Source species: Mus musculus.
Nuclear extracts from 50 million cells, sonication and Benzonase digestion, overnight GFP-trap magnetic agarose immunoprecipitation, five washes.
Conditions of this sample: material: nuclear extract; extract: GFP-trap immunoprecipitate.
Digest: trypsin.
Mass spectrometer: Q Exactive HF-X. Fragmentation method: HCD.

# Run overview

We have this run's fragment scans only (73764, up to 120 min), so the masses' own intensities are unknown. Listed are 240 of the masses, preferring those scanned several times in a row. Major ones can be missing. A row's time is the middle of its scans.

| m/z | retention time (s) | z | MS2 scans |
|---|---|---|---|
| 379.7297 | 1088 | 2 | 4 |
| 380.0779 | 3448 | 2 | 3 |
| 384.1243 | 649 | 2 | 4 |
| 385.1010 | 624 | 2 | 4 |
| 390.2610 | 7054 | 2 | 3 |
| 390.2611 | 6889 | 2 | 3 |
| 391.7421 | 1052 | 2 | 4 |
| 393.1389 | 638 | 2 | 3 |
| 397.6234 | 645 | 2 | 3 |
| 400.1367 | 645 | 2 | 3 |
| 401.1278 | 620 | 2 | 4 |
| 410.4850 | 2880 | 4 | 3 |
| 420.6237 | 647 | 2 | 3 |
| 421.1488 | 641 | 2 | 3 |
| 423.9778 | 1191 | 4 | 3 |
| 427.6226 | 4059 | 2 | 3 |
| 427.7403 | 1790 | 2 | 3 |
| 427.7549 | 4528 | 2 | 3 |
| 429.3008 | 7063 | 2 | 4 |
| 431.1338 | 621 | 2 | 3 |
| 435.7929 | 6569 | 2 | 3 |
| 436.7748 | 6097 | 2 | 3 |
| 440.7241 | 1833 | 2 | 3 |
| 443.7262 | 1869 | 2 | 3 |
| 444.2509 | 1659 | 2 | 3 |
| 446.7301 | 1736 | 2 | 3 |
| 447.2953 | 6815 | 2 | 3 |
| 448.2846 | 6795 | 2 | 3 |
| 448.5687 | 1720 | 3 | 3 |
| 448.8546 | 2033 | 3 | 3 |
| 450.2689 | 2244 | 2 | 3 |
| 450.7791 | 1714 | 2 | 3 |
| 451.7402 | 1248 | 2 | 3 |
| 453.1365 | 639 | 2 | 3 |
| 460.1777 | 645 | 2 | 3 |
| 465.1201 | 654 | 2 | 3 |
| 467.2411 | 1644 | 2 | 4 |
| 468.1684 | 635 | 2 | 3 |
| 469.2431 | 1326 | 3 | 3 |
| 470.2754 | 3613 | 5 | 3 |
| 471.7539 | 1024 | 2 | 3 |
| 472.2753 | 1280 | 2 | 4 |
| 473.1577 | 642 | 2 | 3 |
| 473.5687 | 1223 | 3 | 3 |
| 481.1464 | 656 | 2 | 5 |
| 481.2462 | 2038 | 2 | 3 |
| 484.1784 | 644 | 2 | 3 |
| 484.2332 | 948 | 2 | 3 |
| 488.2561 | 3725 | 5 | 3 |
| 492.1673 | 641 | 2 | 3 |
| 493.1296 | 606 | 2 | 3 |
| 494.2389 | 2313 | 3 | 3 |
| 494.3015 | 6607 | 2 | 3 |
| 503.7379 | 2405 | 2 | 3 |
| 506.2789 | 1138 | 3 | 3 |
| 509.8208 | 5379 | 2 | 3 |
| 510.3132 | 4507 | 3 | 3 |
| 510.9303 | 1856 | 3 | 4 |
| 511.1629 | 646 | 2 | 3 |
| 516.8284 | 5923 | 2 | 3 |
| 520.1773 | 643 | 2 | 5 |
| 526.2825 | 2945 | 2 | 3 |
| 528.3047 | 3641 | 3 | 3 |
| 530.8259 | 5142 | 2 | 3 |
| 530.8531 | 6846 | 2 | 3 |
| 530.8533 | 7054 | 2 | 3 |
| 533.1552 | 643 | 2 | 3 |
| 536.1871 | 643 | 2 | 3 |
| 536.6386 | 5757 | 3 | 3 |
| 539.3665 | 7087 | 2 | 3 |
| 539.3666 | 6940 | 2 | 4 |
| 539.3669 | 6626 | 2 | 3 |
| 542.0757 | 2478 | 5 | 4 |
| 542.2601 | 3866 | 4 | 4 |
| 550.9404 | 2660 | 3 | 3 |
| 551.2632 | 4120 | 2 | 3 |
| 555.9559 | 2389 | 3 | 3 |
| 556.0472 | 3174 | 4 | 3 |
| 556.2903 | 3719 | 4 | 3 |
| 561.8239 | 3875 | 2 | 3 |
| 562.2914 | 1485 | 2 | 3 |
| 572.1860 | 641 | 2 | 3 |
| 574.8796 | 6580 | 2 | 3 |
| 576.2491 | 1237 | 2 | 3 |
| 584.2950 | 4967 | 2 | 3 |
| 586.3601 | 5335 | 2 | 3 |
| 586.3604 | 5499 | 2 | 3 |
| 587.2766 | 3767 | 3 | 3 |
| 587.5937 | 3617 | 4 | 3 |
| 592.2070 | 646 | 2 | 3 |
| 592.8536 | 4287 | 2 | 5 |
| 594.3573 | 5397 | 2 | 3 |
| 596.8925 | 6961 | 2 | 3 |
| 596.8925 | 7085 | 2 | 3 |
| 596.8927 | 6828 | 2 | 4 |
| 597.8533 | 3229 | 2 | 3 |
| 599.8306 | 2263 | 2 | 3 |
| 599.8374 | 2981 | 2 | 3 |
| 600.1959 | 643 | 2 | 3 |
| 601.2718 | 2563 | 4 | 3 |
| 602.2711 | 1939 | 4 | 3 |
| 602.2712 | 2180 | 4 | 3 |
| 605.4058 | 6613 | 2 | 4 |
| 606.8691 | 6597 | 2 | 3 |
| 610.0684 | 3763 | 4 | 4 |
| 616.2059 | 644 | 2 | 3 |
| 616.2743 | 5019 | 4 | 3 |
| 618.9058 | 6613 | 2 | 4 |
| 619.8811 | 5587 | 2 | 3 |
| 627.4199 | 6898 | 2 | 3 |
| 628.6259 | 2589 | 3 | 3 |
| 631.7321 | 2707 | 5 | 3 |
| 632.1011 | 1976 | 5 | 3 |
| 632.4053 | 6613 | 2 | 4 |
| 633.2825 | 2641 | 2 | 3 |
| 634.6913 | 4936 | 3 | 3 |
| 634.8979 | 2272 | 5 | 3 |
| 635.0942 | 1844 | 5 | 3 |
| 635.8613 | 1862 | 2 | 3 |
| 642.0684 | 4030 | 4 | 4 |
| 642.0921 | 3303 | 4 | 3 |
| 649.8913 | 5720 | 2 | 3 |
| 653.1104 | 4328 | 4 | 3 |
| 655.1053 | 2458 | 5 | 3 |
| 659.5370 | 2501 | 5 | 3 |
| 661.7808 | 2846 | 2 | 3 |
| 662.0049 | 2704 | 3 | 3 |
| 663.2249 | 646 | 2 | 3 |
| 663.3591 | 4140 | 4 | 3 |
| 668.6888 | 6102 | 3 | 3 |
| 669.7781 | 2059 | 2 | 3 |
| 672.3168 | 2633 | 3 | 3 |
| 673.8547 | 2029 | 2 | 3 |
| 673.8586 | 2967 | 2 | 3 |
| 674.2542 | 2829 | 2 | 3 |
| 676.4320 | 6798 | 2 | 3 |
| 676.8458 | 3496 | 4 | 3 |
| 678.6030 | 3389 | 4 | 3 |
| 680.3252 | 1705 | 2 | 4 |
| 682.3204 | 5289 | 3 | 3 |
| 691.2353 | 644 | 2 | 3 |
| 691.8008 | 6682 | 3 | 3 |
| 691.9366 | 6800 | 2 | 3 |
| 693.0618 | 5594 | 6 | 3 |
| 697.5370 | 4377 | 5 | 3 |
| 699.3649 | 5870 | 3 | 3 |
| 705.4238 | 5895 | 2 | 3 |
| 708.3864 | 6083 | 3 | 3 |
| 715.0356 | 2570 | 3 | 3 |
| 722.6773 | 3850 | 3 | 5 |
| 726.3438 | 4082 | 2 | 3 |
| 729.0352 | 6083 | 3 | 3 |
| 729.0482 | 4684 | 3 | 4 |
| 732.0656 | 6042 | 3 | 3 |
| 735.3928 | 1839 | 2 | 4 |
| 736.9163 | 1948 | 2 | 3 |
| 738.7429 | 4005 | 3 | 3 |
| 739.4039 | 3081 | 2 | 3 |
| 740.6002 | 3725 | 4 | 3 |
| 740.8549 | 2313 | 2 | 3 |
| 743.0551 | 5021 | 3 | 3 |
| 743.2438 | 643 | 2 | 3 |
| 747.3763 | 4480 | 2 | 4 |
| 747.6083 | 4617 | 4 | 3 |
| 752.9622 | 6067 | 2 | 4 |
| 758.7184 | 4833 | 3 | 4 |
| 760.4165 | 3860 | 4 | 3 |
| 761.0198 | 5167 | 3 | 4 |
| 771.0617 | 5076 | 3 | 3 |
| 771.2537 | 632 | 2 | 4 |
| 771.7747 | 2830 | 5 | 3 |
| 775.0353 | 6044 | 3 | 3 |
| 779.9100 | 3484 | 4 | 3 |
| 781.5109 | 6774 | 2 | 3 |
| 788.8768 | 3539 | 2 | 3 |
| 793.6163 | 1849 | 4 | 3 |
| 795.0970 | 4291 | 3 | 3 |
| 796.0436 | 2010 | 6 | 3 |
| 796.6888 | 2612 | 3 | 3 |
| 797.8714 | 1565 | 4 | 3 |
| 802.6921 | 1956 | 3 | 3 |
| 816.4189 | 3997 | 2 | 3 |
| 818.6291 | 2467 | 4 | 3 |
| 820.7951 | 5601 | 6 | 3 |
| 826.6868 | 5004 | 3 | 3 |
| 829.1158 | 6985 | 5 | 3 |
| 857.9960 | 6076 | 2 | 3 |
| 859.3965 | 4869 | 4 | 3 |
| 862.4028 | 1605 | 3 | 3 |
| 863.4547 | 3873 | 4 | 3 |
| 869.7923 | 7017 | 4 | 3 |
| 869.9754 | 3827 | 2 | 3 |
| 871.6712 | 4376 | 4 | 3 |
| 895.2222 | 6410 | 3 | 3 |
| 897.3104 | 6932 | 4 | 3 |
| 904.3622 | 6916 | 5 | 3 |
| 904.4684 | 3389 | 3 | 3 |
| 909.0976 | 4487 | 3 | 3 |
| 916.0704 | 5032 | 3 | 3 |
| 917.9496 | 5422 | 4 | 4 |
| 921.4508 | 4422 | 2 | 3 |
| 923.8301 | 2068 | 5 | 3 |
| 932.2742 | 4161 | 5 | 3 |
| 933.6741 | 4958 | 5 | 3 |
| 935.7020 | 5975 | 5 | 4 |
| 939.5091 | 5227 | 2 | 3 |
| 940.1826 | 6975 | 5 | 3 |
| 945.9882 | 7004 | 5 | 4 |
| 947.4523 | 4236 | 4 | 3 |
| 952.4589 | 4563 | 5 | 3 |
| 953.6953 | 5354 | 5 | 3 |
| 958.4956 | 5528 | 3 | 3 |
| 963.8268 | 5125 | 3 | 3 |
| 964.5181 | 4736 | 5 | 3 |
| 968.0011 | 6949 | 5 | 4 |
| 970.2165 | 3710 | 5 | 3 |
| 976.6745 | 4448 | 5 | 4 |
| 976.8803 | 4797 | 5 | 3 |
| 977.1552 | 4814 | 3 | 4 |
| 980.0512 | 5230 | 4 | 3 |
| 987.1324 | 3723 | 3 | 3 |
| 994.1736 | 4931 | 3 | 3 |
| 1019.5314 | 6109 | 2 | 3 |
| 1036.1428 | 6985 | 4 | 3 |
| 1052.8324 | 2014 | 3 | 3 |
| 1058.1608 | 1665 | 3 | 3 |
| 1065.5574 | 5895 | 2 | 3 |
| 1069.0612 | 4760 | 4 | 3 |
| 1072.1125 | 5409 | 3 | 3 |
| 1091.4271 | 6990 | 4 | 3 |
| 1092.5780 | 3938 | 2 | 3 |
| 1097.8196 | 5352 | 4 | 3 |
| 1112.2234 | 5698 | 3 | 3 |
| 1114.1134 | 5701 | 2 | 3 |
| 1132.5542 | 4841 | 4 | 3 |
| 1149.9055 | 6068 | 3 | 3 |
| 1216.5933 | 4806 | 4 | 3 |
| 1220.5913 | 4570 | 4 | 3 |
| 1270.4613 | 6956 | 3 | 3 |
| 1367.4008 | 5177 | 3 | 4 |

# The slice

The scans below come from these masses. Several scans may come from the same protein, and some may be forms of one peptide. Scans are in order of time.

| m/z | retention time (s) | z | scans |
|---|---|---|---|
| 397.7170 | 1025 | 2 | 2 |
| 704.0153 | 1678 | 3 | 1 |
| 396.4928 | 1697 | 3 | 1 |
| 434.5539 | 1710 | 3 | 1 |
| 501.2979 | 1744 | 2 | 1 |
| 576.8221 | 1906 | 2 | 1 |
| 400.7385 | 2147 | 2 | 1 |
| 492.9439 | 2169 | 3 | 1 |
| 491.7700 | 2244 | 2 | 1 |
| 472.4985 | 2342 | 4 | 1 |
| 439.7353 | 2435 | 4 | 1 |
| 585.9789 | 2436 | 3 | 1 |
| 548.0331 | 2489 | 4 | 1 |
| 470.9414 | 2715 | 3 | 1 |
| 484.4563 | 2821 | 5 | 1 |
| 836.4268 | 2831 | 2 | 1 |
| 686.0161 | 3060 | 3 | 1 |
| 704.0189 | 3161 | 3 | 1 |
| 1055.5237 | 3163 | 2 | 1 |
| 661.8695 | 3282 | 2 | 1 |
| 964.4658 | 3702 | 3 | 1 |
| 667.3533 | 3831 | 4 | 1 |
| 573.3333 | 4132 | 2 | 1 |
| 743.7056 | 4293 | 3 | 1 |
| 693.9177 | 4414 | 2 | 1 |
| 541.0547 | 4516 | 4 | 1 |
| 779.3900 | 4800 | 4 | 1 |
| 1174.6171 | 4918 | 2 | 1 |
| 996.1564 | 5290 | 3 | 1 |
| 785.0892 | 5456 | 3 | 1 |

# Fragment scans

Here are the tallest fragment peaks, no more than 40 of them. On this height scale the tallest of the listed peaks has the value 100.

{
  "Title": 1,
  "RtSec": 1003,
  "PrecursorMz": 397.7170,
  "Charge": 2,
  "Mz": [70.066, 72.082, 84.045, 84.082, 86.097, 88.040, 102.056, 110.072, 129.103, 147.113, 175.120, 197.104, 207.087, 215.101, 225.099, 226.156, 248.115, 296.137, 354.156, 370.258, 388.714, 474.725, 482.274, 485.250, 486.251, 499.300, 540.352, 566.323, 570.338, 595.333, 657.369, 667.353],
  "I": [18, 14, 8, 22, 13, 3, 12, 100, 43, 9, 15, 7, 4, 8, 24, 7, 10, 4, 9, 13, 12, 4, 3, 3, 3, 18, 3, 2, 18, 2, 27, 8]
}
Annotated peaks: y1 +R (175.12); y5 (499.30); y6 +A (570.34); y7 +S (657.37); b2 +HS (225.10); b3 +A (296.14); y5-17 (482.27); b2-18 (207.09); a2 (197.10); precursor-18^2 (388.71); P immonium (70.07); V immonium (72.08); H immonium (110.07)
Candidate: HSAPGVAR
Assignment confidence: almost certain
Source protein: Fibrosin-like 1 (Fbrsl1, A0A571BFB2)

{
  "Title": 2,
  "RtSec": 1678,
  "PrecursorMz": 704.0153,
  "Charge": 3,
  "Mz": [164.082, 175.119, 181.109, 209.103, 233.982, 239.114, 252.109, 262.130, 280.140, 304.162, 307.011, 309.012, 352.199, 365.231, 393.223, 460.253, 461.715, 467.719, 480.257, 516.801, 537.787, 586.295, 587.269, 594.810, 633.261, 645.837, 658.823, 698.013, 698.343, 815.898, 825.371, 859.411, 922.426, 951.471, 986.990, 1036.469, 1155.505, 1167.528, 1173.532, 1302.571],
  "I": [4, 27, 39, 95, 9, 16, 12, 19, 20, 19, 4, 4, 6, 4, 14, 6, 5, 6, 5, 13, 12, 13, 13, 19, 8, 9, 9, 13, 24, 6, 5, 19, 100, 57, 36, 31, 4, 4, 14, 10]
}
Annotated peaks: y1 +R (175.12); y2 +E (304.16); y6 (825.37); y7 +P (922.43); y7^2 (461.72); y8 +N (1036.47); y9 +H (1173.53); y9^2 (587.27); y10 +E (1302.57); y13^2 +LSK (815.90); y14^2 +S (859.41); y16^2 +AL (951.47); y17^2 +A (986.99); b2 +HA (209.10); b3 +A (280.14); b4 +L (393.22); b5 +S (480.26); b10^2 (537.79); b11^2 +N (594.81); b3-18 (262.13); b9-18^2 (460.25); b11-17^2 (586.30); a2 (181.11); a4 (365.23); precursor-18^3 (698.01); precursor-17^3 (698.34); internal HN (252.11)
Candidate: HAALSLSKEHNPTQYEER
Assignment confidence: almost certain
Source protein: Integrin-linked kinase-associated serine/threonine phosphatase 2C (Ilkap, Q8R0F6)

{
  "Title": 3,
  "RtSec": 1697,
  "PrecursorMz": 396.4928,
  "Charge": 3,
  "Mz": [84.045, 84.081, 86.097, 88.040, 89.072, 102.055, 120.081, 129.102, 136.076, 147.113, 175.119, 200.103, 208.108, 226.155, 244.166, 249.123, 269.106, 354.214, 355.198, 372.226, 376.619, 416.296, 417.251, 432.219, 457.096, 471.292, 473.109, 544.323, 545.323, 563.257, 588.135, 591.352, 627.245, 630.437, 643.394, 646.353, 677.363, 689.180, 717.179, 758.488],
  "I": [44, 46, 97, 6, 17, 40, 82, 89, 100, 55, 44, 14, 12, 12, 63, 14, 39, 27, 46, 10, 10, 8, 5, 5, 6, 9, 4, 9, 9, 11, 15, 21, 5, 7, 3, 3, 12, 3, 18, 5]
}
Annotated peaks: y1 +K (147.11); y2 +P (244.17); y3 +Q (372.23); y4 +V (471.29); b5 (588.14); b6 +E (717.18); y1-18 (129.10); y2-18 (226.16); y3-18 (354.21); y3-17 (355.20); b4-18 (473.11); a6 (689.18); E-18 immonium (84.05); K-17 immonium (84.08); E immonium (102.06)
Candidate: M(+15.99)HCCD(-18.01)EVQPK
Assignment confidence: more likely than not
Not ruled out: M(+15.99)HCCDE(-18.01)VQPK (less likely)
The doubt is over which residue is modified.
Source protein: DNA replication licensing factor MCM6 (Mcm6, P97311), if the peptide is right

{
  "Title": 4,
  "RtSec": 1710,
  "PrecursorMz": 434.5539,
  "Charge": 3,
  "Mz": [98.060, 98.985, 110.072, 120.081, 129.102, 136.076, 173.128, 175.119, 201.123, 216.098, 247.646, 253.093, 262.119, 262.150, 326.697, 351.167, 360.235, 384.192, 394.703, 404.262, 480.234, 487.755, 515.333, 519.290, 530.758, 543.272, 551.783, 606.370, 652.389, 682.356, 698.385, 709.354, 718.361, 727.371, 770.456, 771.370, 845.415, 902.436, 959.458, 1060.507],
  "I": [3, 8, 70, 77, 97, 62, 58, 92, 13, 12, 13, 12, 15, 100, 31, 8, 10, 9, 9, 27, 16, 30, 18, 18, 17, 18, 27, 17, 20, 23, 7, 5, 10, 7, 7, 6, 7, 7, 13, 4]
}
Annotated peaks: y3 +TRK (404.26); y4 +D (519.29); y5 +Y (682.36); y6 +Y (845.42); y7 +G (902.44); y8 +G (959.46); y8^2 (480.23); y9 +T (1060.51); y9^2 (530.76); y1-18 (129.10); Y immonium (136.08)
Candidate: GALTGGYYDTRK
Assignment confidence: almost certain
Source protein: Structural maintenance of chromosomes protein 3 (Smc3, Q9CW03)

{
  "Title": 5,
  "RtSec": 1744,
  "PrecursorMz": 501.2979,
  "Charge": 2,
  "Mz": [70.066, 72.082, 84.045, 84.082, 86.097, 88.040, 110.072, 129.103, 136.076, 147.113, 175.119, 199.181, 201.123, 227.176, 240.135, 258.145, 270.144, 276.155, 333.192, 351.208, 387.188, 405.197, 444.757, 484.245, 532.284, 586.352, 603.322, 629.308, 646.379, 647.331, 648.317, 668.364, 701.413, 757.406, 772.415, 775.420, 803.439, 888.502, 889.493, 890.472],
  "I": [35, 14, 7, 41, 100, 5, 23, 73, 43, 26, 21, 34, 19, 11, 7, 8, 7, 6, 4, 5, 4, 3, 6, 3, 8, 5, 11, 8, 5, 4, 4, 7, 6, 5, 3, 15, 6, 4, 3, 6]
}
Annotated peaks: y1 +K (147.11); y2 +E (276.16); y3 +E (405.20); y5 +KI (646.38); y6 +E (775.42); y7 +L (888.50); y7^2 (444.76); b2 +LL (227.18); y1-18 (129.10); y2-18 (258.15); y3-18 (387.19); y6-18 (757.41); a2 (199.18); E-18 immonium (84.05); K-17 immonium (84.08); L/I immonium (86.10)
Candidate: LLEKIEEK
Assignment confidence: almost certain
Source protein: Structural maintenance of chromosomes protein 3 (Smc3, Q9CW03)
Likely interfering peptide: ISSLASGNVR (2+, m/z 502.28): y1 (175.12); b2 (201.12); y5 (532.28); y6 (603.32); y8 (803.44); y9 (890.47)

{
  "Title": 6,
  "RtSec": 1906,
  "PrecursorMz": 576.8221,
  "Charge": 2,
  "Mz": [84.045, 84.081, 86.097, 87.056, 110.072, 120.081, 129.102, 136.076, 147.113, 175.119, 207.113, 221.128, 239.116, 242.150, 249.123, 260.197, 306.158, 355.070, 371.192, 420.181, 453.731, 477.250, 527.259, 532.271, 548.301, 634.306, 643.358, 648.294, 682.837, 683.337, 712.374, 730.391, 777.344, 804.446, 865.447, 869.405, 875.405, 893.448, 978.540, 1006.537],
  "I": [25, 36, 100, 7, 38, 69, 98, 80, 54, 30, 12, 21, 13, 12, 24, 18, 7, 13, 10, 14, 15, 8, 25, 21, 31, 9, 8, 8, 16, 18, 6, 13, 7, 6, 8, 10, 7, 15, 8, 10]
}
Annotated peaks: none
Candidate: no reliable match

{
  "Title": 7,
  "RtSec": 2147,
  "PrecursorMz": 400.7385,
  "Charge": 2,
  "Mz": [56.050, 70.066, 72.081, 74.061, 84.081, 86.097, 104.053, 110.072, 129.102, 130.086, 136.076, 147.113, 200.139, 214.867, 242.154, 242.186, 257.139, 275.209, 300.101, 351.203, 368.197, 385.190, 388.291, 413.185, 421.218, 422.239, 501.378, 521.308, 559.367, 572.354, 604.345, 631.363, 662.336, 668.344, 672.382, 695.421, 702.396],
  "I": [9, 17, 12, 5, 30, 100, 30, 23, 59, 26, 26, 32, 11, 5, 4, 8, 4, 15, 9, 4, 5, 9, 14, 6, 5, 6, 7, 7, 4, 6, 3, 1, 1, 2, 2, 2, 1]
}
Annotated peaks: y1 +K (147.11); y2 +K (275.21); y3 +L (388.29); y4 +L (501.38); b3 +(-17.03)-QGM (300.10); b4 +L (413.19); y1-18 (129.10); y1-17 (130.09); a4 (385.19); internal LK (242.19); K-17 immonium (84.08); L/I immonium (86.10); M immonium (104.05)
Candidate: (-17.03)-QGMLLKK
Assignment confidence: almost certain
Source protein: Structural maintenance of chromosomes protein 3 (Smc3, Q9CW03)

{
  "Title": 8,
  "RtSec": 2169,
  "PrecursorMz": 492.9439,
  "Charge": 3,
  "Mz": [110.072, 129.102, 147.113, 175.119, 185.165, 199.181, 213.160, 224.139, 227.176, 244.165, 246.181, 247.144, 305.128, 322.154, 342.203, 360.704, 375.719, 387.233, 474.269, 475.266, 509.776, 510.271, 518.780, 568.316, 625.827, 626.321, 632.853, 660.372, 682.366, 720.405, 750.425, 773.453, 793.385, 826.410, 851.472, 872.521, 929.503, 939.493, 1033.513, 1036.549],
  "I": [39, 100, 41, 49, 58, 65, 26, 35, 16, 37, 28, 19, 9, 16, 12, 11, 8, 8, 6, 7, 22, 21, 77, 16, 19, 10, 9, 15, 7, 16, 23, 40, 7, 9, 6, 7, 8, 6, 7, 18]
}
Annotated peaks: y1 +K (147.11); y2 +P (244.17); y7 (826.41); y8 +L (939.49); y9 +P (1036.55); y9^2 (518.78); y10^2 +V (568.32); y11^2 +D (625.83); y12^2 +L (682.37); b2 +LL (227.18); b3 +D (342.20); y1-18 (129.10); y9-18^2 (509.78); y9-17^2 (510.27); a2 (199.18); H immonium (110.07)
Candidate: LLDVPLSDRHSPK
Assignment confidence: almost certain
Source protein: Mitochondrial nucleoid-associated protein 1 (Mtnap1, Q6PIX9)

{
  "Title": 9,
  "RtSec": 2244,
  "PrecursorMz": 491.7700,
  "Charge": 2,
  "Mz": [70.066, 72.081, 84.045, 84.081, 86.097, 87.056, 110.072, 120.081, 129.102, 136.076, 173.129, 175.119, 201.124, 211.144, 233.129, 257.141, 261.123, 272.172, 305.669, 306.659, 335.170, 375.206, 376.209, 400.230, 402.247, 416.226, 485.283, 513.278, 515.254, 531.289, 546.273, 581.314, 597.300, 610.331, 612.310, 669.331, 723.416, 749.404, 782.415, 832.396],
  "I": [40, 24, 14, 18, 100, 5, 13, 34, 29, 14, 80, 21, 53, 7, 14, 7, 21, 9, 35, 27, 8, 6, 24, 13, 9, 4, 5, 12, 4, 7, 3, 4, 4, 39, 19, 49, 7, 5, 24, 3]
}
Annotated peaks: y1 +R (175.12); y2 +P (272.17); y3 +Q (400.23); y4 +D (515.25); y5 +P (612.31); y5^2 (306.66); y6 +G (669.33); y6^2 (335.17); y7 +L (782.42); b2 +SL (201.12); a2 (173.13); P immonium (70.07); Q-17 immonium (84.05); L/I immonium (86.10)
Candidate: SLLGPDQPR
Assignment confidence: almost certain
Source protein: Fibrosin-like 1 (Fbrsl1, A0A571BFB2)

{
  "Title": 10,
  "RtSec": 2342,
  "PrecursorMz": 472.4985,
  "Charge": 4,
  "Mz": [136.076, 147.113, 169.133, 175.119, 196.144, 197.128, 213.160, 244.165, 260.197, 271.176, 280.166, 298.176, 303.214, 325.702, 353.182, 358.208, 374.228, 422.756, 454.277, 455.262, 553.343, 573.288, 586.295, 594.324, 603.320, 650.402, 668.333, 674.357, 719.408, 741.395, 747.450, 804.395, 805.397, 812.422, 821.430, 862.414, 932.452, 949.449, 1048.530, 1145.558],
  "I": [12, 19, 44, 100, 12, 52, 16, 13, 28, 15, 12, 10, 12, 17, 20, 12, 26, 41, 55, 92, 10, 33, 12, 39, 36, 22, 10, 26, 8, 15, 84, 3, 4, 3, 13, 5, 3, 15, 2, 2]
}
Annotated peaks: y1 +K (147.11); y5 (668.33); y6 +H (805.40); y7 +G (862.41); y8 +S (949.45); y9 +V (1048.53); y10 +P (1145.56); y10^2 (573.29); Y immonium (136.08)
Candidate: TSILAAANPVSGHYDRSK
Assignment confidence: highly likely
Source protein: DNA replication licensing factor MCM6 (Mcm6, P97311)

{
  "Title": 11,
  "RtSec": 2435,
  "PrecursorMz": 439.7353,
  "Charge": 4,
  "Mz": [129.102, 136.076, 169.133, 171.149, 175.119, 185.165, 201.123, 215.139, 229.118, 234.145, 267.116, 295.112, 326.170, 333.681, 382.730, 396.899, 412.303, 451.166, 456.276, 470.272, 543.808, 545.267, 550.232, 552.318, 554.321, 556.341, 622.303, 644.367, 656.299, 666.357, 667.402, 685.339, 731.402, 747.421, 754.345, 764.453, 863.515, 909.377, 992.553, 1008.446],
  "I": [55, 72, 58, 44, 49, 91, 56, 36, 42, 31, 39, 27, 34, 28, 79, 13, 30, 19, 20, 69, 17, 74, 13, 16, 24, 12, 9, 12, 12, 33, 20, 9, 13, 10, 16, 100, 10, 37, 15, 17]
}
Annotated peaks: y1 +R (175.12); y4 +NHK (554.32); y5 +L (667.40); y6 +P (764.45); y6^2 (382.73); y7 +V (863.52); y8 +E (992.55); y10^3 +PV (396.90); y13^2 +SSV (731.40); b2 +MY (295.11); y6-17 (747.42); b4-18 (451.17); b5-18 (550.23); a2 (267.12); internal PVE (326.17); Y immonium (136.08)
Candidate: MYSSVPVEVPLNHKR
Assignment confidence: almost certain
Source protein: U11/U12 small nuclear ribonucleoprotein 48 kDa protein (Snrnp48, Q9D361)

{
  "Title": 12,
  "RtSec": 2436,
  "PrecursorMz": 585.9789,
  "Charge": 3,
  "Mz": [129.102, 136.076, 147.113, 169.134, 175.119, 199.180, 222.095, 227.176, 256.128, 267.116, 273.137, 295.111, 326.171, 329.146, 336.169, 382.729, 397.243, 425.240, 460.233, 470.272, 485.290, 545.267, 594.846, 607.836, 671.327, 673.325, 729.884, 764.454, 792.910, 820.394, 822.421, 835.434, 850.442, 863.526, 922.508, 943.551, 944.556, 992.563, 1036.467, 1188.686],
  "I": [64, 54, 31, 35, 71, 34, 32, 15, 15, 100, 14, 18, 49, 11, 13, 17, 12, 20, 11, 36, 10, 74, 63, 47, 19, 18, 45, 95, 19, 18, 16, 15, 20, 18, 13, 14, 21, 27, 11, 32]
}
Same neutral mass as scan 11, in a different charge state and at about the same time. The peaks in common include that scan's b2, y1, y6, y6^2, y7 and y8.
Annotated peaks: y1 +R (175.12); y6 (764.45); y6^2 (382.73); y7 +V (863.53); y8 +E (992.56); y10 +PV (1188.69); y10^2 (594.85); b2 +MY (295.11); a2 (267.12); internal PVE (326.17); internal VPVE (425.24); Y immonium (136.08)
Candidate: MYSSVPVEVPLNHKR
Assignment confidence: highly likely
Source protein: U11/U12 small nuclear ribonucleoprotein 48 kDa protein (Snrnp48, Q9D361)

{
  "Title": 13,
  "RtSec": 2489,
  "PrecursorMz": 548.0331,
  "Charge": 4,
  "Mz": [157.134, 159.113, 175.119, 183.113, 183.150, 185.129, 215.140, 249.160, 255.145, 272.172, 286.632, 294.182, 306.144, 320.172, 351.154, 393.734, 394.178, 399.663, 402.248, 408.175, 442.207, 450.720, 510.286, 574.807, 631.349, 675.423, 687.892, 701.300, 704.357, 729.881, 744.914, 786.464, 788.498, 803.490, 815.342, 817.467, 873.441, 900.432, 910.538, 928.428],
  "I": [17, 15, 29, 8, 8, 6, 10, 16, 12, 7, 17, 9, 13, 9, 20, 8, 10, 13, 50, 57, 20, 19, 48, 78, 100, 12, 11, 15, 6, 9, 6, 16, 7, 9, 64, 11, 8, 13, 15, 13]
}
Annotated peaks: y1 +R (175.12); y6 (803.49); y6^2 (402.25); y8^2 +SE (510.29); y9^2 +E (574.81); y10^2 +L (631.35); y11^2 +I (687.89); y12^2 +N (744.91); b2 +YR (320.17); b4^2 +HD (286.63); b5 +E (701.30); b5^2 (351.15); b6 +N (815.34); b6^2 (408.18); b7 +I (928.43); y6-17 (786.46); y6-17^2 (393.73); b6-17^2 (399.66); a7 (900.43)
Candidate: YRHDENILESEPIVYRR
Assignment confidence: almost certain
Source protein: Enhancer of mRNA-decapping protein 3 (Edc3, Q8K2D3)

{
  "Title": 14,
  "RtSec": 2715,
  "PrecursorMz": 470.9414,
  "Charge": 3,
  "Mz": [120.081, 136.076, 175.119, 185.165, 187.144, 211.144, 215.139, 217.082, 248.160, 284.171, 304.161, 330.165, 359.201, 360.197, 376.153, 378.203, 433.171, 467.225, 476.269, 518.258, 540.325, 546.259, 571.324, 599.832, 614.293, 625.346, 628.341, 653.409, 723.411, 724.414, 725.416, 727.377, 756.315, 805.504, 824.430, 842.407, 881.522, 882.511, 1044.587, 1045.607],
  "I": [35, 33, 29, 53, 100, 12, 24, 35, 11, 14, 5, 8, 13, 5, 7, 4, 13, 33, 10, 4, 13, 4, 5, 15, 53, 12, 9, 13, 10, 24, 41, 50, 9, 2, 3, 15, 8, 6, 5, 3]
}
Annotated peaks: y2 +HK (284.17); y5 +AGK (540.33); y6 +L (653.41); y8 +DI (881.52); y9 +Y (1044.59); y10^2 +P (571.32); y11^2 +G (599.83); a2 (185.17); internal PYD (376.15); internal GPYD (433.17); Y immonium (136.08)
Candidate: LVGPYDILAGKHK
Assignment confidence: almost certain
Source protein: Histone PARylation factor 1 (Hpf1, Q8CFE2)

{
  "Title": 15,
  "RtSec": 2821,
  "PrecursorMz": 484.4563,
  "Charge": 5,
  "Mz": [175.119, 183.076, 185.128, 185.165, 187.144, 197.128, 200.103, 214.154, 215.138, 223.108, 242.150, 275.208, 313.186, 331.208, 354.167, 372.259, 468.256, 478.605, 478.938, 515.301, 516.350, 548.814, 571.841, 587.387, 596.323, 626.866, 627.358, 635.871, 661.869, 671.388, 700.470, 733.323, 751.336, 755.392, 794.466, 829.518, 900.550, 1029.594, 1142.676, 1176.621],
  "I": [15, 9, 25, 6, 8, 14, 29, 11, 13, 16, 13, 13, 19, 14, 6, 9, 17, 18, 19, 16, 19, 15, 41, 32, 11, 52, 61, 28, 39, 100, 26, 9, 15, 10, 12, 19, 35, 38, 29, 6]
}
Annotated peaks: y1 +R (175.12); y3 +VG (331.21); y7 (794.47); y10^2 +SSK (548.81); b6 (751.34); y12-18^2 (661.87); b6-18 (733.32); a2 (223.11)
Candidate: SYRDQTIVDPFSSKHNVIVGR
Assignment confidence: highly likely
Source protein: Structural maintenance of chromosomes protein 3 (Smc3, Q9CW03)

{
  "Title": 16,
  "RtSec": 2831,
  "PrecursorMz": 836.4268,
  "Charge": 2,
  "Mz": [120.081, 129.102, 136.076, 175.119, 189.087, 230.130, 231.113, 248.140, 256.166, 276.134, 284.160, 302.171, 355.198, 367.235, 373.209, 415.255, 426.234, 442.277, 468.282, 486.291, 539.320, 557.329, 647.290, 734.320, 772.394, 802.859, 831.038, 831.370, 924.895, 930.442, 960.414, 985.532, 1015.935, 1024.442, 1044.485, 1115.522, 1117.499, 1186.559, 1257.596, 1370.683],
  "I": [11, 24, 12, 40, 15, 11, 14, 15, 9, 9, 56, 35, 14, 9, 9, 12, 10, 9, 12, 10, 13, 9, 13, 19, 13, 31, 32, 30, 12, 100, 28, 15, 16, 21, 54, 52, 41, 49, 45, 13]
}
Against scan 10, this peptide measures about 215.13 Da lighter. Shifted by that mass: that scan's y7 to 647.29 (y5 here), y8 to 734.32 (y6 here), y10 to 930.44 (y8 here).
Annotated peaks: y1 +R (175.12); y5 (647.29); y6 +S (734.32); y8 +PV (930.44); y9 +N (1044.49); y10 +A (1115.52); y11 +A (1186.56); y12 +A (1257.60); y13 +L (1370.68); b2 +TS (189.09); b3 +I (302.17); b4 +L (415.26); b5 +A (486.29); b6 +A (557.33); b3-18 (284.16); b5-18 (468.28); b6-18 (539.32); internal LAA (256.17); Y immonium (136.08)
Candidate: TSILAAANPVSGHYDR
Assignment confidence: almost certain
Source protein: DNA replication licensing factor MCM6 (Mcm6, P97311)

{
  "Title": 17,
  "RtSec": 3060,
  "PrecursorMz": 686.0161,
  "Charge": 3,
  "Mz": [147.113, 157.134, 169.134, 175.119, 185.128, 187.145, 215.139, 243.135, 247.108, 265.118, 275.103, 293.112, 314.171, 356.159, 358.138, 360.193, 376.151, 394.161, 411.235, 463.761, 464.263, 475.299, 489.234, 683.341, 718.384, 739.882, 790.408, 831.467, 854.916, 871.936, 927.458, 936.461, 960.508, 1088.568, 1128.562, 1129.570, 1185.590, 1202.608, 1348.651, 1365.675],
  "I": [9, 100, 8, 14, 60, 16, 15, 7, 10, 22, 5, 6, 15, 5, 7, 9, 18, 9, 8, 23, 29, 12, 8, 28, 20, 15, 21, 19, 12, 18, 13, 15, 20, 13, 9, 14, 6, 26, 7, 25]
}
Annotated peaks: y1 +K (147.11); y4 +TRA (475.30); y6 +NE (718.38); y7 +L (831.47); y8 +E (960.51); y9 +Q (1088.57); y10 +N (1202.61); y11 +Y (1365.68); y11^2 (683.34); y12^2 +I (739.88); y13^2 +T (790.41); y14^2 +Y (871.94); y15^2 +E (936.46); b2 +AL (185.13); b3 +E (314.17); y10-17 (1185.59); y11-17 (1348.65); y15-18^2 (927.46); a2 (157.13); internal TI-28 (187.15); internal TI (215.14); internal LE (243.14); internal YT-18 (247.11); internal YT (265.12); internal EY-18 (275.10); internal EY (293.11); internal EYT-18 (376.15); internal EYT (394.16)
Candidate: ALEYTIYNQELNETRAK
Assignment confidence: almost certain
Source protein: Structural maintenance of chromosomes protein 3 (Smc3, Q9CW03)

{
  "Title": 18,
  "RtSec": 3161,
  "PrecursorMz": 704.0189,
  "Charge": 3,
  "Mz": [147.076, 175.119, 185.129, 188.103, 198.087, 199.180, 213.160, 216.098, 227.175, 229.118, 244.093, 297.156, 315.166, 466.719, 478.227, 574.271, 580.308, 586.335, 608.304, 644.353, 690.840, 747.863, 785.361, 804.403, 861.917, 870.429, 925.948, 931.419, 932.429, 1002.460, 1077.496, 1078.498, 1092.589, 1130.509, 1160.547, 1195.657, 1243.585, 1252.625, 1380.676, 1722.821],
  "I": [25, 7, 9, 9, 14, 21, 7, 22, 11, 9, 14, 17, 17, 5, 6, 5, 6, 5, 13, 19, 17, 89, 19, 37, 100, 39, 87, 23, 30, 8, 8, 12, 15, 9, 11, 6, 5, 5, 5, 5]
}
Annotated peaks: y2 +AG (147.08); b2 +II (227.18); b5 +EDH (608.30); b12 (1380.68); b12^2 (690.84); b13^2 +N (747.86); b14^2 +I (804.40); b15 +D (1722.82); b15^2 (861.92); b16^2 +Q (925.95); a2 (199.18); a5 (580.31); internal LA (185.13); internal EN-28 (216.10); internal ID (229.12); internal EN (244.09)
Candidate: IIEDHLASRSEENIDQLAG
Assignment confidence: highly likely
Source protein: Histone PARylation factor 1 (Hpf1, Q8CFE2)

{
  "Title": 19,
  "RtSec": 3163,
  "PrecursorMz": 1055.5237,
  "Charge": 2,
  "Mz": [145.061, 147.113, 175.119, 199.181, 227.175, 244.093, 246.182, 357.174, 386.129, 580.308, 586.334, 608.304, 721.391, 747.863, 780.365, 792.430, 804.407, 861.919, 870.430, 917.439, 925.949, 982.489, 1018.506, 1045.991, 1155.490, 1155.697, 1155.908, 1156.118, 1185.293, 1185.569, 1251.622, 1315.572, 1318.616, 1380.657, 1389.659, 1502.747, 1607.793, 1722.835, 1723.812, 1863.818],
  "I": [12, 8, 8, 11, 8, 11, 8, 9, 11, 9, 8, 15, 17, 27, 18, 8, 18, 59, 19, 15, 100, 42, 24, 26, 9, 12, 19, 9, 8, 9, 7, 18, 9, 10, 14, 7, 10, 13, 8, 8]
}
Same neutral mass as scan 18, at another charge and at about the same time. Recurring here: that scan's b2, b5, b13^2, b14^2, b15, b15^2 and b16^2.
Annotated peaks: y12 (1318.62); y13 +A (1389.66); y14 +L (1502.75); b2 +II (227.18); b5 +EDH (608.30); b6 +L (721.39); b7 +A (792.43); b11 (1251.62); b13^2 +EN (747.86); b14 +I (1607.79); b14^2 (804.41); b15 +D (1722.84); b15^2 (861.92); b16^2 +Q (925.95); b17^2 +L (982.49); b16-17^2 (917.44); a2 (199.18); a5 (580.31); internal EN (244.09); internal ENI (357.17)
Candidate: IIEDHLASRSEENIDQLAG
Assignment confidence: almost certain
Source protein: Histone PARylation factor 1 (Hpf1, Q8CFE2)

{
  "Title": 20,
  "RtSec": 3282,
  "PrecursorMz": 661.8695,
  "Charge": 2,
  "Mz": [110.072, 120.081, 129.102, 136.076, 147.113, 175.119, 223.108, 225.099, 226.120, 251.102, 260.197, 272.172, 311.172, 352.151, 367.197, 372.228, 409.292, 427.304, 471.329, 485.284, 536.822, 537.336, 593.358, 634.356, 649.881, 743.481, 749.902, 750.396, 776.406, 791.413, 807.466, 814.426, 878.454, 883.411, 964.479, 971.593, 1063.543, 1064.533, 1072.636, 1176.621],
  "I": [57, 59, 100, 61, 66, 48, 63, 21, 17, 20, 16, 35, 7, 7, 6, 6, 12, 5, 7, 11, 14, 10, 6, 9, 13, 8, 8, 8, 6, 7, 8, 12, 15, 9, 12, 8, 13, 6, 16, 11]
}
Annotated peaks: y1 +K (147.11); y2 +I (260.20); y6 (743.48); y8 +EV (971.59); y9 +T (1072.64); y9^2 (536.82); b2 +SY (251.10); b3 +T (352.15); b8 (964.48); b9 +V (1063.54); b10 +I (1176.62); y1-18 (129.10); a2 (223.11); Y immonium (136.08)
Candidate: SYTEVIRDVIK
Assignment confidence: almost certain
Source protein: U11/U12 small nuclear ribonucleoprotein 48 kDa protein (Snrnp48, Q9D361)

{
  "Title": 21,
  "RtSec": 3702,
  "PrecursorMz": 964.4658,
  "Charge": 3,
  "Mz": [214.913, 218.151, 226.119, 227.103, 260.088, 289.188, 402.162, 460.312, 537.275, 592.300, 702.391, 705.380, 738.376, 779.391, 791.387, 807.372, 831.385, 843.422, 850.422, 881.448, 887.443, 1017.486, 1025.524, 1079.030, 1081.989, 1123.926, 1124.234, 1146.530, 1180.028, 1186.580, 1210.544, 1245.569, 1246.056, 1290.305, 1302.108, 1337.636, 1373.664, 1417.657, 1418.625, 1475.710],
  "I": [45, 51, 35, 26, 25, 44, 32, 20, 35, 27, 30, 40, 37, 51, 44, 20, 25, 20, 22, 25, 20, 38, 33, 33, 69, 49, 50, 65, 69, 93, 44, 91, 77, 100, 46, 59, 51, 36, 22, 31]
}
Annotated peaks: y2 +AK (218.15); y3 +A (289.19); b16^2 (1017.49); b17^2 +E (1081.99); b20^2 +QQA (1245.57); b21^2 +L (1302.11); b22^2 +A (1337.64); y10-18 (1025.52); b11-17 (1417.66)
Candidate: DELQSERNYLWREENAEQQALAAK
Assignment confidence: about even
Source protein: Structural maintenance of chromosomes protein 3 (Smc3, Q9CW03), if the peptide is right

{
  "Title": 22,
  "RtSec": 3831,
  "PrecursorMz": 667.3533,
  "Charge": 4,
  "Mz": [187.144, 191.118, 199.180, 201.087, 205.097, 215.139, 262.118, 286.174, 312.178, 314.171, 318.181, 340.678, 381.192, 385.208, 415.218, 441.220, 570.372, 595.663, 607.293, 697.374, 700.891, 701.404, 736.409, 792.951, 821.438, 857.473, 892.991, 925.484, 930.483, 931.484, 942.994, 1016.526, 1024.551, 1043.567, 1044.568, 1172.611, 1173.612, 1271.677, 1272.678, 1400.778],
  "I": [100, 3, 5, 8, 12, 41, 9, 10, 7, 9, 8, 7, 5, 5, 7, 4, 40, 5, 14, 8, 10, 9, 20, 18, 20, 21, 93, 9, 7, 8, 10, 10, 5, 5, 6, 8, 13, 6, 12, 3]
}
Annotated peaks: none
Candidate: unknown
Part of the spectrum fits: TLAEIAKVELDNMPLRGK (3+, m/z 666.71): b2 (215.14); b3 (286.17); b4 (415.22); y5 (570.37); y8 (930.48); y9 (1043.57); y10 (1172.61); y11 (1271.68)

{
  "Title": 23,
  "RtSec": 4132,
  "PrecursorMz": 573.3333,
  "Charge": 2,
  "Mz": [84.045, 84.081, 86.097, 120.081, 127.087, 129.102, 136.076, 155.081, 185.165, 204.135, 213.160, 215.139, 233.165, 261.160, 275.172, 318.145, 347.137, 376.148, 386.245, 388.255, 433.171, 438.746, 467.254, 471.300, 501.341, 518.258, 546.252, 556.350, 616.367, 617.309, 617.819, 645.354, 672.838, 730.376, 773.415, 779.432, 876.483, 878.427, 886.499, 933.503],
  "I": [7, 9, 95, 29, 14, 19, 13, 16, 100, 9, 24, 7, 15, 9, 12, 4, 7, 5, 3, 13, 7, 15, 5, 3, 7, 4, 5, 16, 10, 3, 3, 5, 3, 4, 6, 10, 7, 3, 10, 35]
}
Compared with scan 14, this peptide measures about 265.15 Da lighter. Moved by the same mass, divided by the ion's charge: that scan's y5 to 275.17 (y3 here), y6 to 388.26 (y4 here), y8 to 616.37 (y6 here), y9 to 779.43 (y7 here), y10^2 to 438.75 (y8^2 here).
Annotated peaks: y2 +GK (204.14); y3 +A (275.17); y4 +L (388.26); y5 +I (501.34); y6 +D (616.37); y7 +Y (779.43); y8 +P (876.48); y8^2 (438.75); y9 +G (933.50); y9^2 (467.25); b2 +LV (213.16); y1-18 (129.10); a2 (185.17); internal GP-28 (127.09); internal GP (155.08); internal GPY (318.15); internal PYD (376.15); internal GPYD (433.17); K-17 immonium (84.08); L/I immonium (86.10); Y immonium (136.08)
Candidate: LVGPYDILAGK
Assignment confidence: almost certain
Source protein: Histone PARylation factor 1 (Hpf1, Q8CFE2)

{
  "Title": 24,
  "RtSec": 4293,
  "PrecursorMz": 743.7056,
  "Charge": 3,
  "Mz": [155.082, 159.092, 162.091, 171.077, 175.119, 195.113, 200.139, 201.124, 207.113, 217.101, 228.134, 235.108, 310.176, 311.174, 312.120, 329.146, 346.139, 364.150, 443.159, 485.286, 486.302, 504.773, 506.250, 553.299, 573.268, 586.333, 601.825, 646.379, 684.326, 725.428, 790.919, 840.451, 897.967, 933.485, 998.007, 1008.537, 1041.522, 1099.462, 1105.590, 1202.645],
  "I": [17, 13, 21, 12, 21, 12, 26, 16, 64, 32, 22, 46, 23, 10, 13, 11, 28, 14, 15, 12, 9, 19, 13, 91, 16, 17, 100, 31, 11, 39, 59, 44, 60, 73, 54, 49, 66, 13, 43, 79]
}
Annotated peaks: y2 +YK (310.18); y10^2 (646.38); y13^2 +SSD (790.92); y14^2 +V (840.45); y15^2 +D (897.97); y16^2 +A (933.49); y17^2 +E (998.01); y18^2 +S (1041.52); b2 +FS (235.11); b3 +E (364.15); b2-18 (217.10); b3-18 (346.14); a2 (207.11); internal NL-28 (200.14); internal NL (228.13)
Candidate: FSEADVSSDLRKEVENLYK
Assignment confidence: highly likely
Source protein: Histone PARylation factor 1 (Hpf1, Q8CFE2)

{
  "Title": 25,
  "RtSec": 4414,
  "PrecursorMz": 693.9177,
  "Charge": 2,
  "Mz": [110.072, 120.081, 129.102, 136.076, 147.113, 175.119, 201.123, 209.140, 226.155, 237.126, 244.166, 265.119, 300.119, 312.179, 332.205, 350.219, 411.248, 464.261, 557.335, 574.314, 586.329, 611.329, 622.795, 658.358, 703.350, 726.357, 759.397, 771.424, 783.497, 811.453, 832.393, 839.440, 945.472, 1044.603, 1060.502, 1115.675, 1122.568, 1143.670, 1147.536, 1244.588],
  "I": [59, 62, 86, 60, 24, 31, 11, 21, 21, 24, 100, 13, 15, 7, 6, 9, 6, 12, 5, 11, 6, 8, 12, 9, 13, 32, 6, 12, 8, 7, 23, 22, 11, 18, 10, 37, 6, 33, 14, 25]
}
Annotated peaks: y1 +K (147.11); y2 +P (244.17); b7 (783.50); b10 +FGG (1044.60); b11 +V (1143.67); y1-18 (129.10); y2-18 (226.16); a11 (1115.68); F immonium (120.08)
Candidate: RGVLLMLFGGVPK
Assignment confidence: highly likely
Source protein: DNA replication licensing factor MCM6 (Mcm6, P97311)

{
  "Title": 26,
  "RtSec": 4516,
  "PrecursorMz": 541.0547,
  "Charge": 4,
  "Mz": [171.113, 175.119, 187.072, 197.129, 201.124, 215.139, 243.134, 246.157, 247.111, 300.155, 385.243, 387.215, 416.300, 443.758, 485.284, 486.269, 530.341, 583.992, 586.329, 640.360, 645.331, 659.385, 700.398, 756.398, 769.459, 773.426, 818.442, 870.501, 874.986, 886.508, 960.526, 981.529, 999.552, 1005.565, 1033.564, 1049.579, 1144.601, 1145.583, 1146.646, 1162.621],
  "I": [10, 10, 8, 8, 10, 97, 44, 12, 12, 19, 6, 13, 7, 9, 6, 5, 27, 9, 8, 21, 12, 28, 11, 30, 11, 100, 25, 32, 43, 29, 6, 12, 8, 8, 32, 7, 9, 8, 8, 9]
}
Annotated peaks: y3 +LRK (416.30); y4 +N (530.34); y5 +E (659.39); y6 +N (773.43); y6^2 (387.22); y7 +L (886.51); y7^2 (443.76); y8 +Y (1049.58); y13^2 (818.44); y14^2 +I (874.99); y16^3 +GI (640.36); b2 +LE (243.13); b3 +G (300.16); y6-17 (756.40); a2 (215.14); internal GI (171.11); internal EG (187.07); internal GIIT (385.24); internal TRVE (486.27)
Candidate: LEGIITRVETYLNENLRK
Assignment confidence: almost certain
Source protein: Structural maintenance of chromosomes protein 3 (Smc3, Q9CW03)

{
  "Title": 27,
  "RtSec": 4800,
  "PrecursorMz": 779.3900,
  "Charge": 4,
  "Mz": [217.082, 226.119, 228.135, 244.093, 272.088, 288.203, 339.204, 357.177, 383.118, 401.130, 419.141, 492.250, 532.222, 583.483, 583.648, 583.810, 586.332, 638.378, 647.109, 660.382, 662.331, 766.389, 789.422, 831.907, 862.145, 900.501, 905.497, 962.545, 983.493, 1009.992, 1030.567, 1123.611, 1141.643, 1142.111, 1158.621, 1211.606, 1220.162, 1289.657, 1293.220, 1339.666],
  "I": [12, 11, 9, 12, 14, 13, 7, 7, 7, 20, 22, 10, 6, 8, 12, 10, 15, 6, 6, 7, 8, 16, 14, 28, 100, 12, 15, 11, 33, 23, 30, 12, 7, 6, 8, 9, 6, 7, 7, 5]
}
Annotated peaks: y5 (660.38); y6 +E (789.42); y8 +QI (1030.57); y9 +Q (1158.62); y10 +M (1289.66); y12^2 +NQ (766.39); y13^2 +M (831.91); y16^2 +DQL (1009.99); b2 +NI (228.14); b3 +E (357.18); b8 (983.49); b8^2 (492.25); b10 +ID (1211.61); b11 +Q (1339.67)
Candidate: NIERINNEIDQLMNQMQQIETQQRK
Assignment confidence: almost certain
Source protein: Structural maintenance of chromosomes protein 3 (Smc3, Q9CW03)

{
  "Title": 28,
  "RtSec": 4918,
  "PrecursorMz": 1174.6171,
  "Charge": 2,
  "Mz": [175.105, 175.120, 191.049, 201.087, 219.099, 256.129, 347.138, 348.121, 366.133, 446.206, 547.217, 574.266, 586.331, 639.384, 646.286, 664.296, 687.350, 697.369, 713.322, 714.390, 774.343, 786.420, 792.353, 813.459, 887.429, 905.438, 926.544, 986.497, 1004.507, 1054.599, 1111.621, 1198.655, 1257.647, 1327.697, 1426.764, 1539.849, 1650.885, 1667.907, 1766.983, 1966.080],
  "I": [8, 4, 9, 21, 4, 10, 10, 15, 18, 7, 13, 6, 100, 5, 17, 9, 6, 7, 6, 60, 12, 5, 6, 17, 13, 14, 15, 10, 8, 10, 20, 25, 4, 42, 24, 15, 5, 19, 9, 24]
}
Annotated peaks: none
Candidate: none found

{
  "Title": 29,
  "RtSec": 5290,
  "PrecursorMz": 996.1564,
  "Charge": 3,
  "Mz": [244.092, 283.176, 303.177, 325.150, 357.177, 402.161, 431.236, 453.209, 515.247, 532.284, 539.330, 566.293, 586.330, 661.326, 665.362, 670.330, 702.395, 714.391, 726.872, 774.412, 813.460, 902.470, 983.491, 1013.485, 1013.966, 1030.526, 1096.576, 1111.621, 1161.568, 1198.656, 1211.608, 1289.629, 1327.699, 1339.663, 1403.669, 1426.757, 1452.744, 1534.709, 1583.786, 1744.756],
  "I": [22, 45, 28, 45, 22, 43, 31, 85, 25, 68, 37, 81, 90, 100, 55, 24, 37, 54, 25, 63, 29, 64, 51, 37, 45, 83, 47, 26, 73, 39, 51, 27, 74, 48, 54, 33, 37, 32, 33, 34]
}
Compared with scan 27, the neutral mass is about 128.08 Da lighter. The peaks in common include that scan's b3, b8, b10 and b11. Moved by the same mass: that scan's y6 to 661.33 (y5 here), y8 to 902.47 (y7 here), y9 to 1030.53 (y8 here), y10 to 1161.57 (y9 here).
Annotated peaks: y2 +QR (303.18); y3 +Q (431.24); y4 +T (532.28); y5 +E (661.33); y6 +I (774.41); y7 +Q (902.47); y8 +Q (1030.53); y9 +M (1161.57); y10 +Q (1289.63); y11 +N (1403.67); y12 +M (1534.71); b3 +NIE (357.18); b8 (983.49); b9 +I (1096.58); b10 +D (1211.61); b11 +Q (1339.66); b11^2 (670.33); b12 +L (1452.74); b12^2 (726.87); b13 +M (1583.79); internal NE (244.09)
Candidate: NIERINNEIDQLMNQMQQIETQQR
Assignment confidence: almost certain
Source protein: Structural maintenance of chromosomes protein 3 (Smc3, Q9CW03)

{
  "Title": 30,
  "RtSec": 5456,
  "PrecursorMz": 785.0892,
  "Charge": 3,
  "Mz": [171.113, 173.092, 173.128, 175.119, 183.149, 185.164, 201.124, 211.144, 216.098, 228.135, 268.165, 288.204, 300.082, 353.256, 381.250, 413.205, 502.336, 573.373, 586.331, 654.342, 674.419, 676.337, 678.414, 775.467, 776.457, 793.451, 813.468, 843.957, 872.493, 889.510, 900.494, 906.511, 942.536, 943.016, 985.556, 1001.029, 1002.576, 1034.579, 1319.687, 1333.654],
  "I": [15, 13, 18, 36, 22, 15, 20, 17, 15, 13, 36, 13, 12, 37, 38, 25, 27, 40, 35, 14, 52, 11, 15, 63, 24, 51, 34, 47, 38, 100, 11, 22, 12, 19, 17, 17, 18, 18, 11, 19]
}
Annotated peaks: y1 +R (175.12); y2 +I (288.20); y4 +TL (502.34); y5 +A (573.37); y6 +T (674.42); y7 +T (775.47); y8 +N (889.51); y12 (1319.69); b2 +LP (211.14); b3 +G (268.17); b4 +I (381.25); b7 +PTV (678.41); b8 +D (793.45); b10 +LQ (1034.58); y8-17 (872.49); y9-17 (985.56); b13-18 (1333.65); a2 (183.15); a4 (353.26); internal GI (171.11); internal TA (173.09); internal TV-28 (173.13); internal TV (201.12); internal NT (216.10); internal LN (228.14); internal PTVD (413.21); internal PTVDLQ (654.34)
Candidate: LPGIPTVDLQDDSLNTTATLIR
Assignment confidence: almost certain
Source protein: RNA-binding protein 48 (Rbm48, Q8K2X2)

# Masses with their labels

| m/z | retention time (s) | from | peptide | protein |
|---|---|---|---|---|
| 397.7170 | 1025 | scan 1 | HSAPGVAR | Fbrsl1 |
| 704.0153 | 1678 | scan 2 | HAALSLSKEHNPTQYEER | Ilkap |
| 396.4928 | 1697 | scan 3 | M(+15.99)HCCD(-18.01)EVQPK (uncertain) | Mcm6, if the peptide is right |
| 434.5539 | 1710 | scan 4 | GALTGGYYDTRK | Smc3 |
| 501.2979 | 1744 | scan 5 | LLEKIEEK | Smc3 |
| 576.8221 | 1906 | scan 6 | no label | - |
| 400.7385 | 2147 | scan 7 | (-17.03)-QGMLLKK | Smc3 |
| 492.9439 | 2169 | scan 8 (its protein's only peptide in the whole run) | LLDVPLSDRHSPK | Mtnap1 (rests on one peptide) |
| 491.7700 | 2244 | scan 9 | SLLGPDQPR | Fbrsl1 |
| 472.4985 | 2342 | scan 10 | TSILAAANPVSGHYDRSK | Mcm6 |
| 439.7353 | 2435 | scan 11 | MYSSVPVEVPLNHKR | Snrnp48 |
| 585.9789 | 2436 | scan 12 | MYSSVPVEVPLNHKR | Snrnp48 |
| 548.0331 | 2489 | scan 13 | YRHDENILESEPIVYRR | Edc3 |
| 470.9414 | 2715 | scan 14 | LVGPYDILAGKHK | Hpf1 |
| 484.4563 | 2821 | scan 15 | SYRDQTIVDPFSSKHNVIVGR | Smc3 |
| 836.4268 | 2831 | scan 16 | TSILAAANPVSGHYDR | Mcm6 |
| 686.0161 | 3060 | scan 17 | ALEYTIYNQELNETRAK | Smc3 |
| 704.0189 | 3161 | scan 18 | IIEDHLASRSEENIDQLAG | Hpf1 |
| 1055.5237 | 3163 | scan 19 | IIEDHLASRSEENIDQLAG | Hpf1 |
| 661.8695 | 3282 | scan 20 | SYTEVIRDVIK | Snrnp48 |
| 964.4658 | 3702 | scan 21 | DELQSERNYLWREENAEQQALAAK (uncertain) | Smc3, if the peptide is right |
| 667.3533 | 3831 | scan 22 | no label | - |
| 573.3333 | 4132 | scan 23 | LVGPYDILAGK | Hpf1 |
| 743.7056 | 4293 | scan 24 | FSEADVSSDLRKEVENLYK | Hpf1 |
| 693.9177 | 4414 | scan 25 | RGVLLMLFGGVPK | Mcm6 |
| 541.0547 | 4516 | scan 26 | LEGIITRVETYLNENLRK | Smc3 |
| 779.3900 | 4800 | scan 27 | NIERINNEIDQLMNQMQQIETQQRK | Smc3 |
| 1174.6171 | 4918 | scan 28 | no label | - |
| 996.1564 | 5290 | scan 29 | NIERINNEIDQLMNQMQQIETQQR | Smc3 |
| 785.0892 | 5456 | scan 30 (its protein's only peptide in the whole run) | LPGIPTVDLQDDSLNTTATLIR | Rbm48 (rests on one peptide) |

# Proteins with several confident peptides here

- Scans 1 and 9: 2 peptides of Fibrosin-like 1 (Fbrsl1, A0A571BFB2). These scans cover residues 363-371 and 436-443 of its 452 residues.
- Scans 4, 5, 7, 15, 17, 26, 27 and 29: 8 peptides of Structural maintenance of chromosomes protein 3 (Smc3, Q9CW03). These scans cover residues 13-33, 222-238, 333-340, 662-673, 703-727, 821-838 and 929-935 of its 1217 residues. Scan 21 may belong here too.
- Scans 10, 16 and 25: 3 peptides of DNA replication licensing factor MCM6 (Mcm6, P97311). These scans cover residues 366-378 and 497-514 of its 821 residues. Scan 3 may belong here too.
- Scans 11, 12 and 20: 2 peptides of U11/U12 small nuclear ribonucleoprotein 48 kDa protein (Snrnp48, Q9D361). These scans cover residues 137-151 and 236-246 of its 337 residues.
- Scans 14, 18, 19, 23 and 24: 4 peptides of Histone PARylation factor 1 (Hpf1, Q8CFE2). These scans cover residues 28-46, 80-92 and 328-346 of its 346 residues.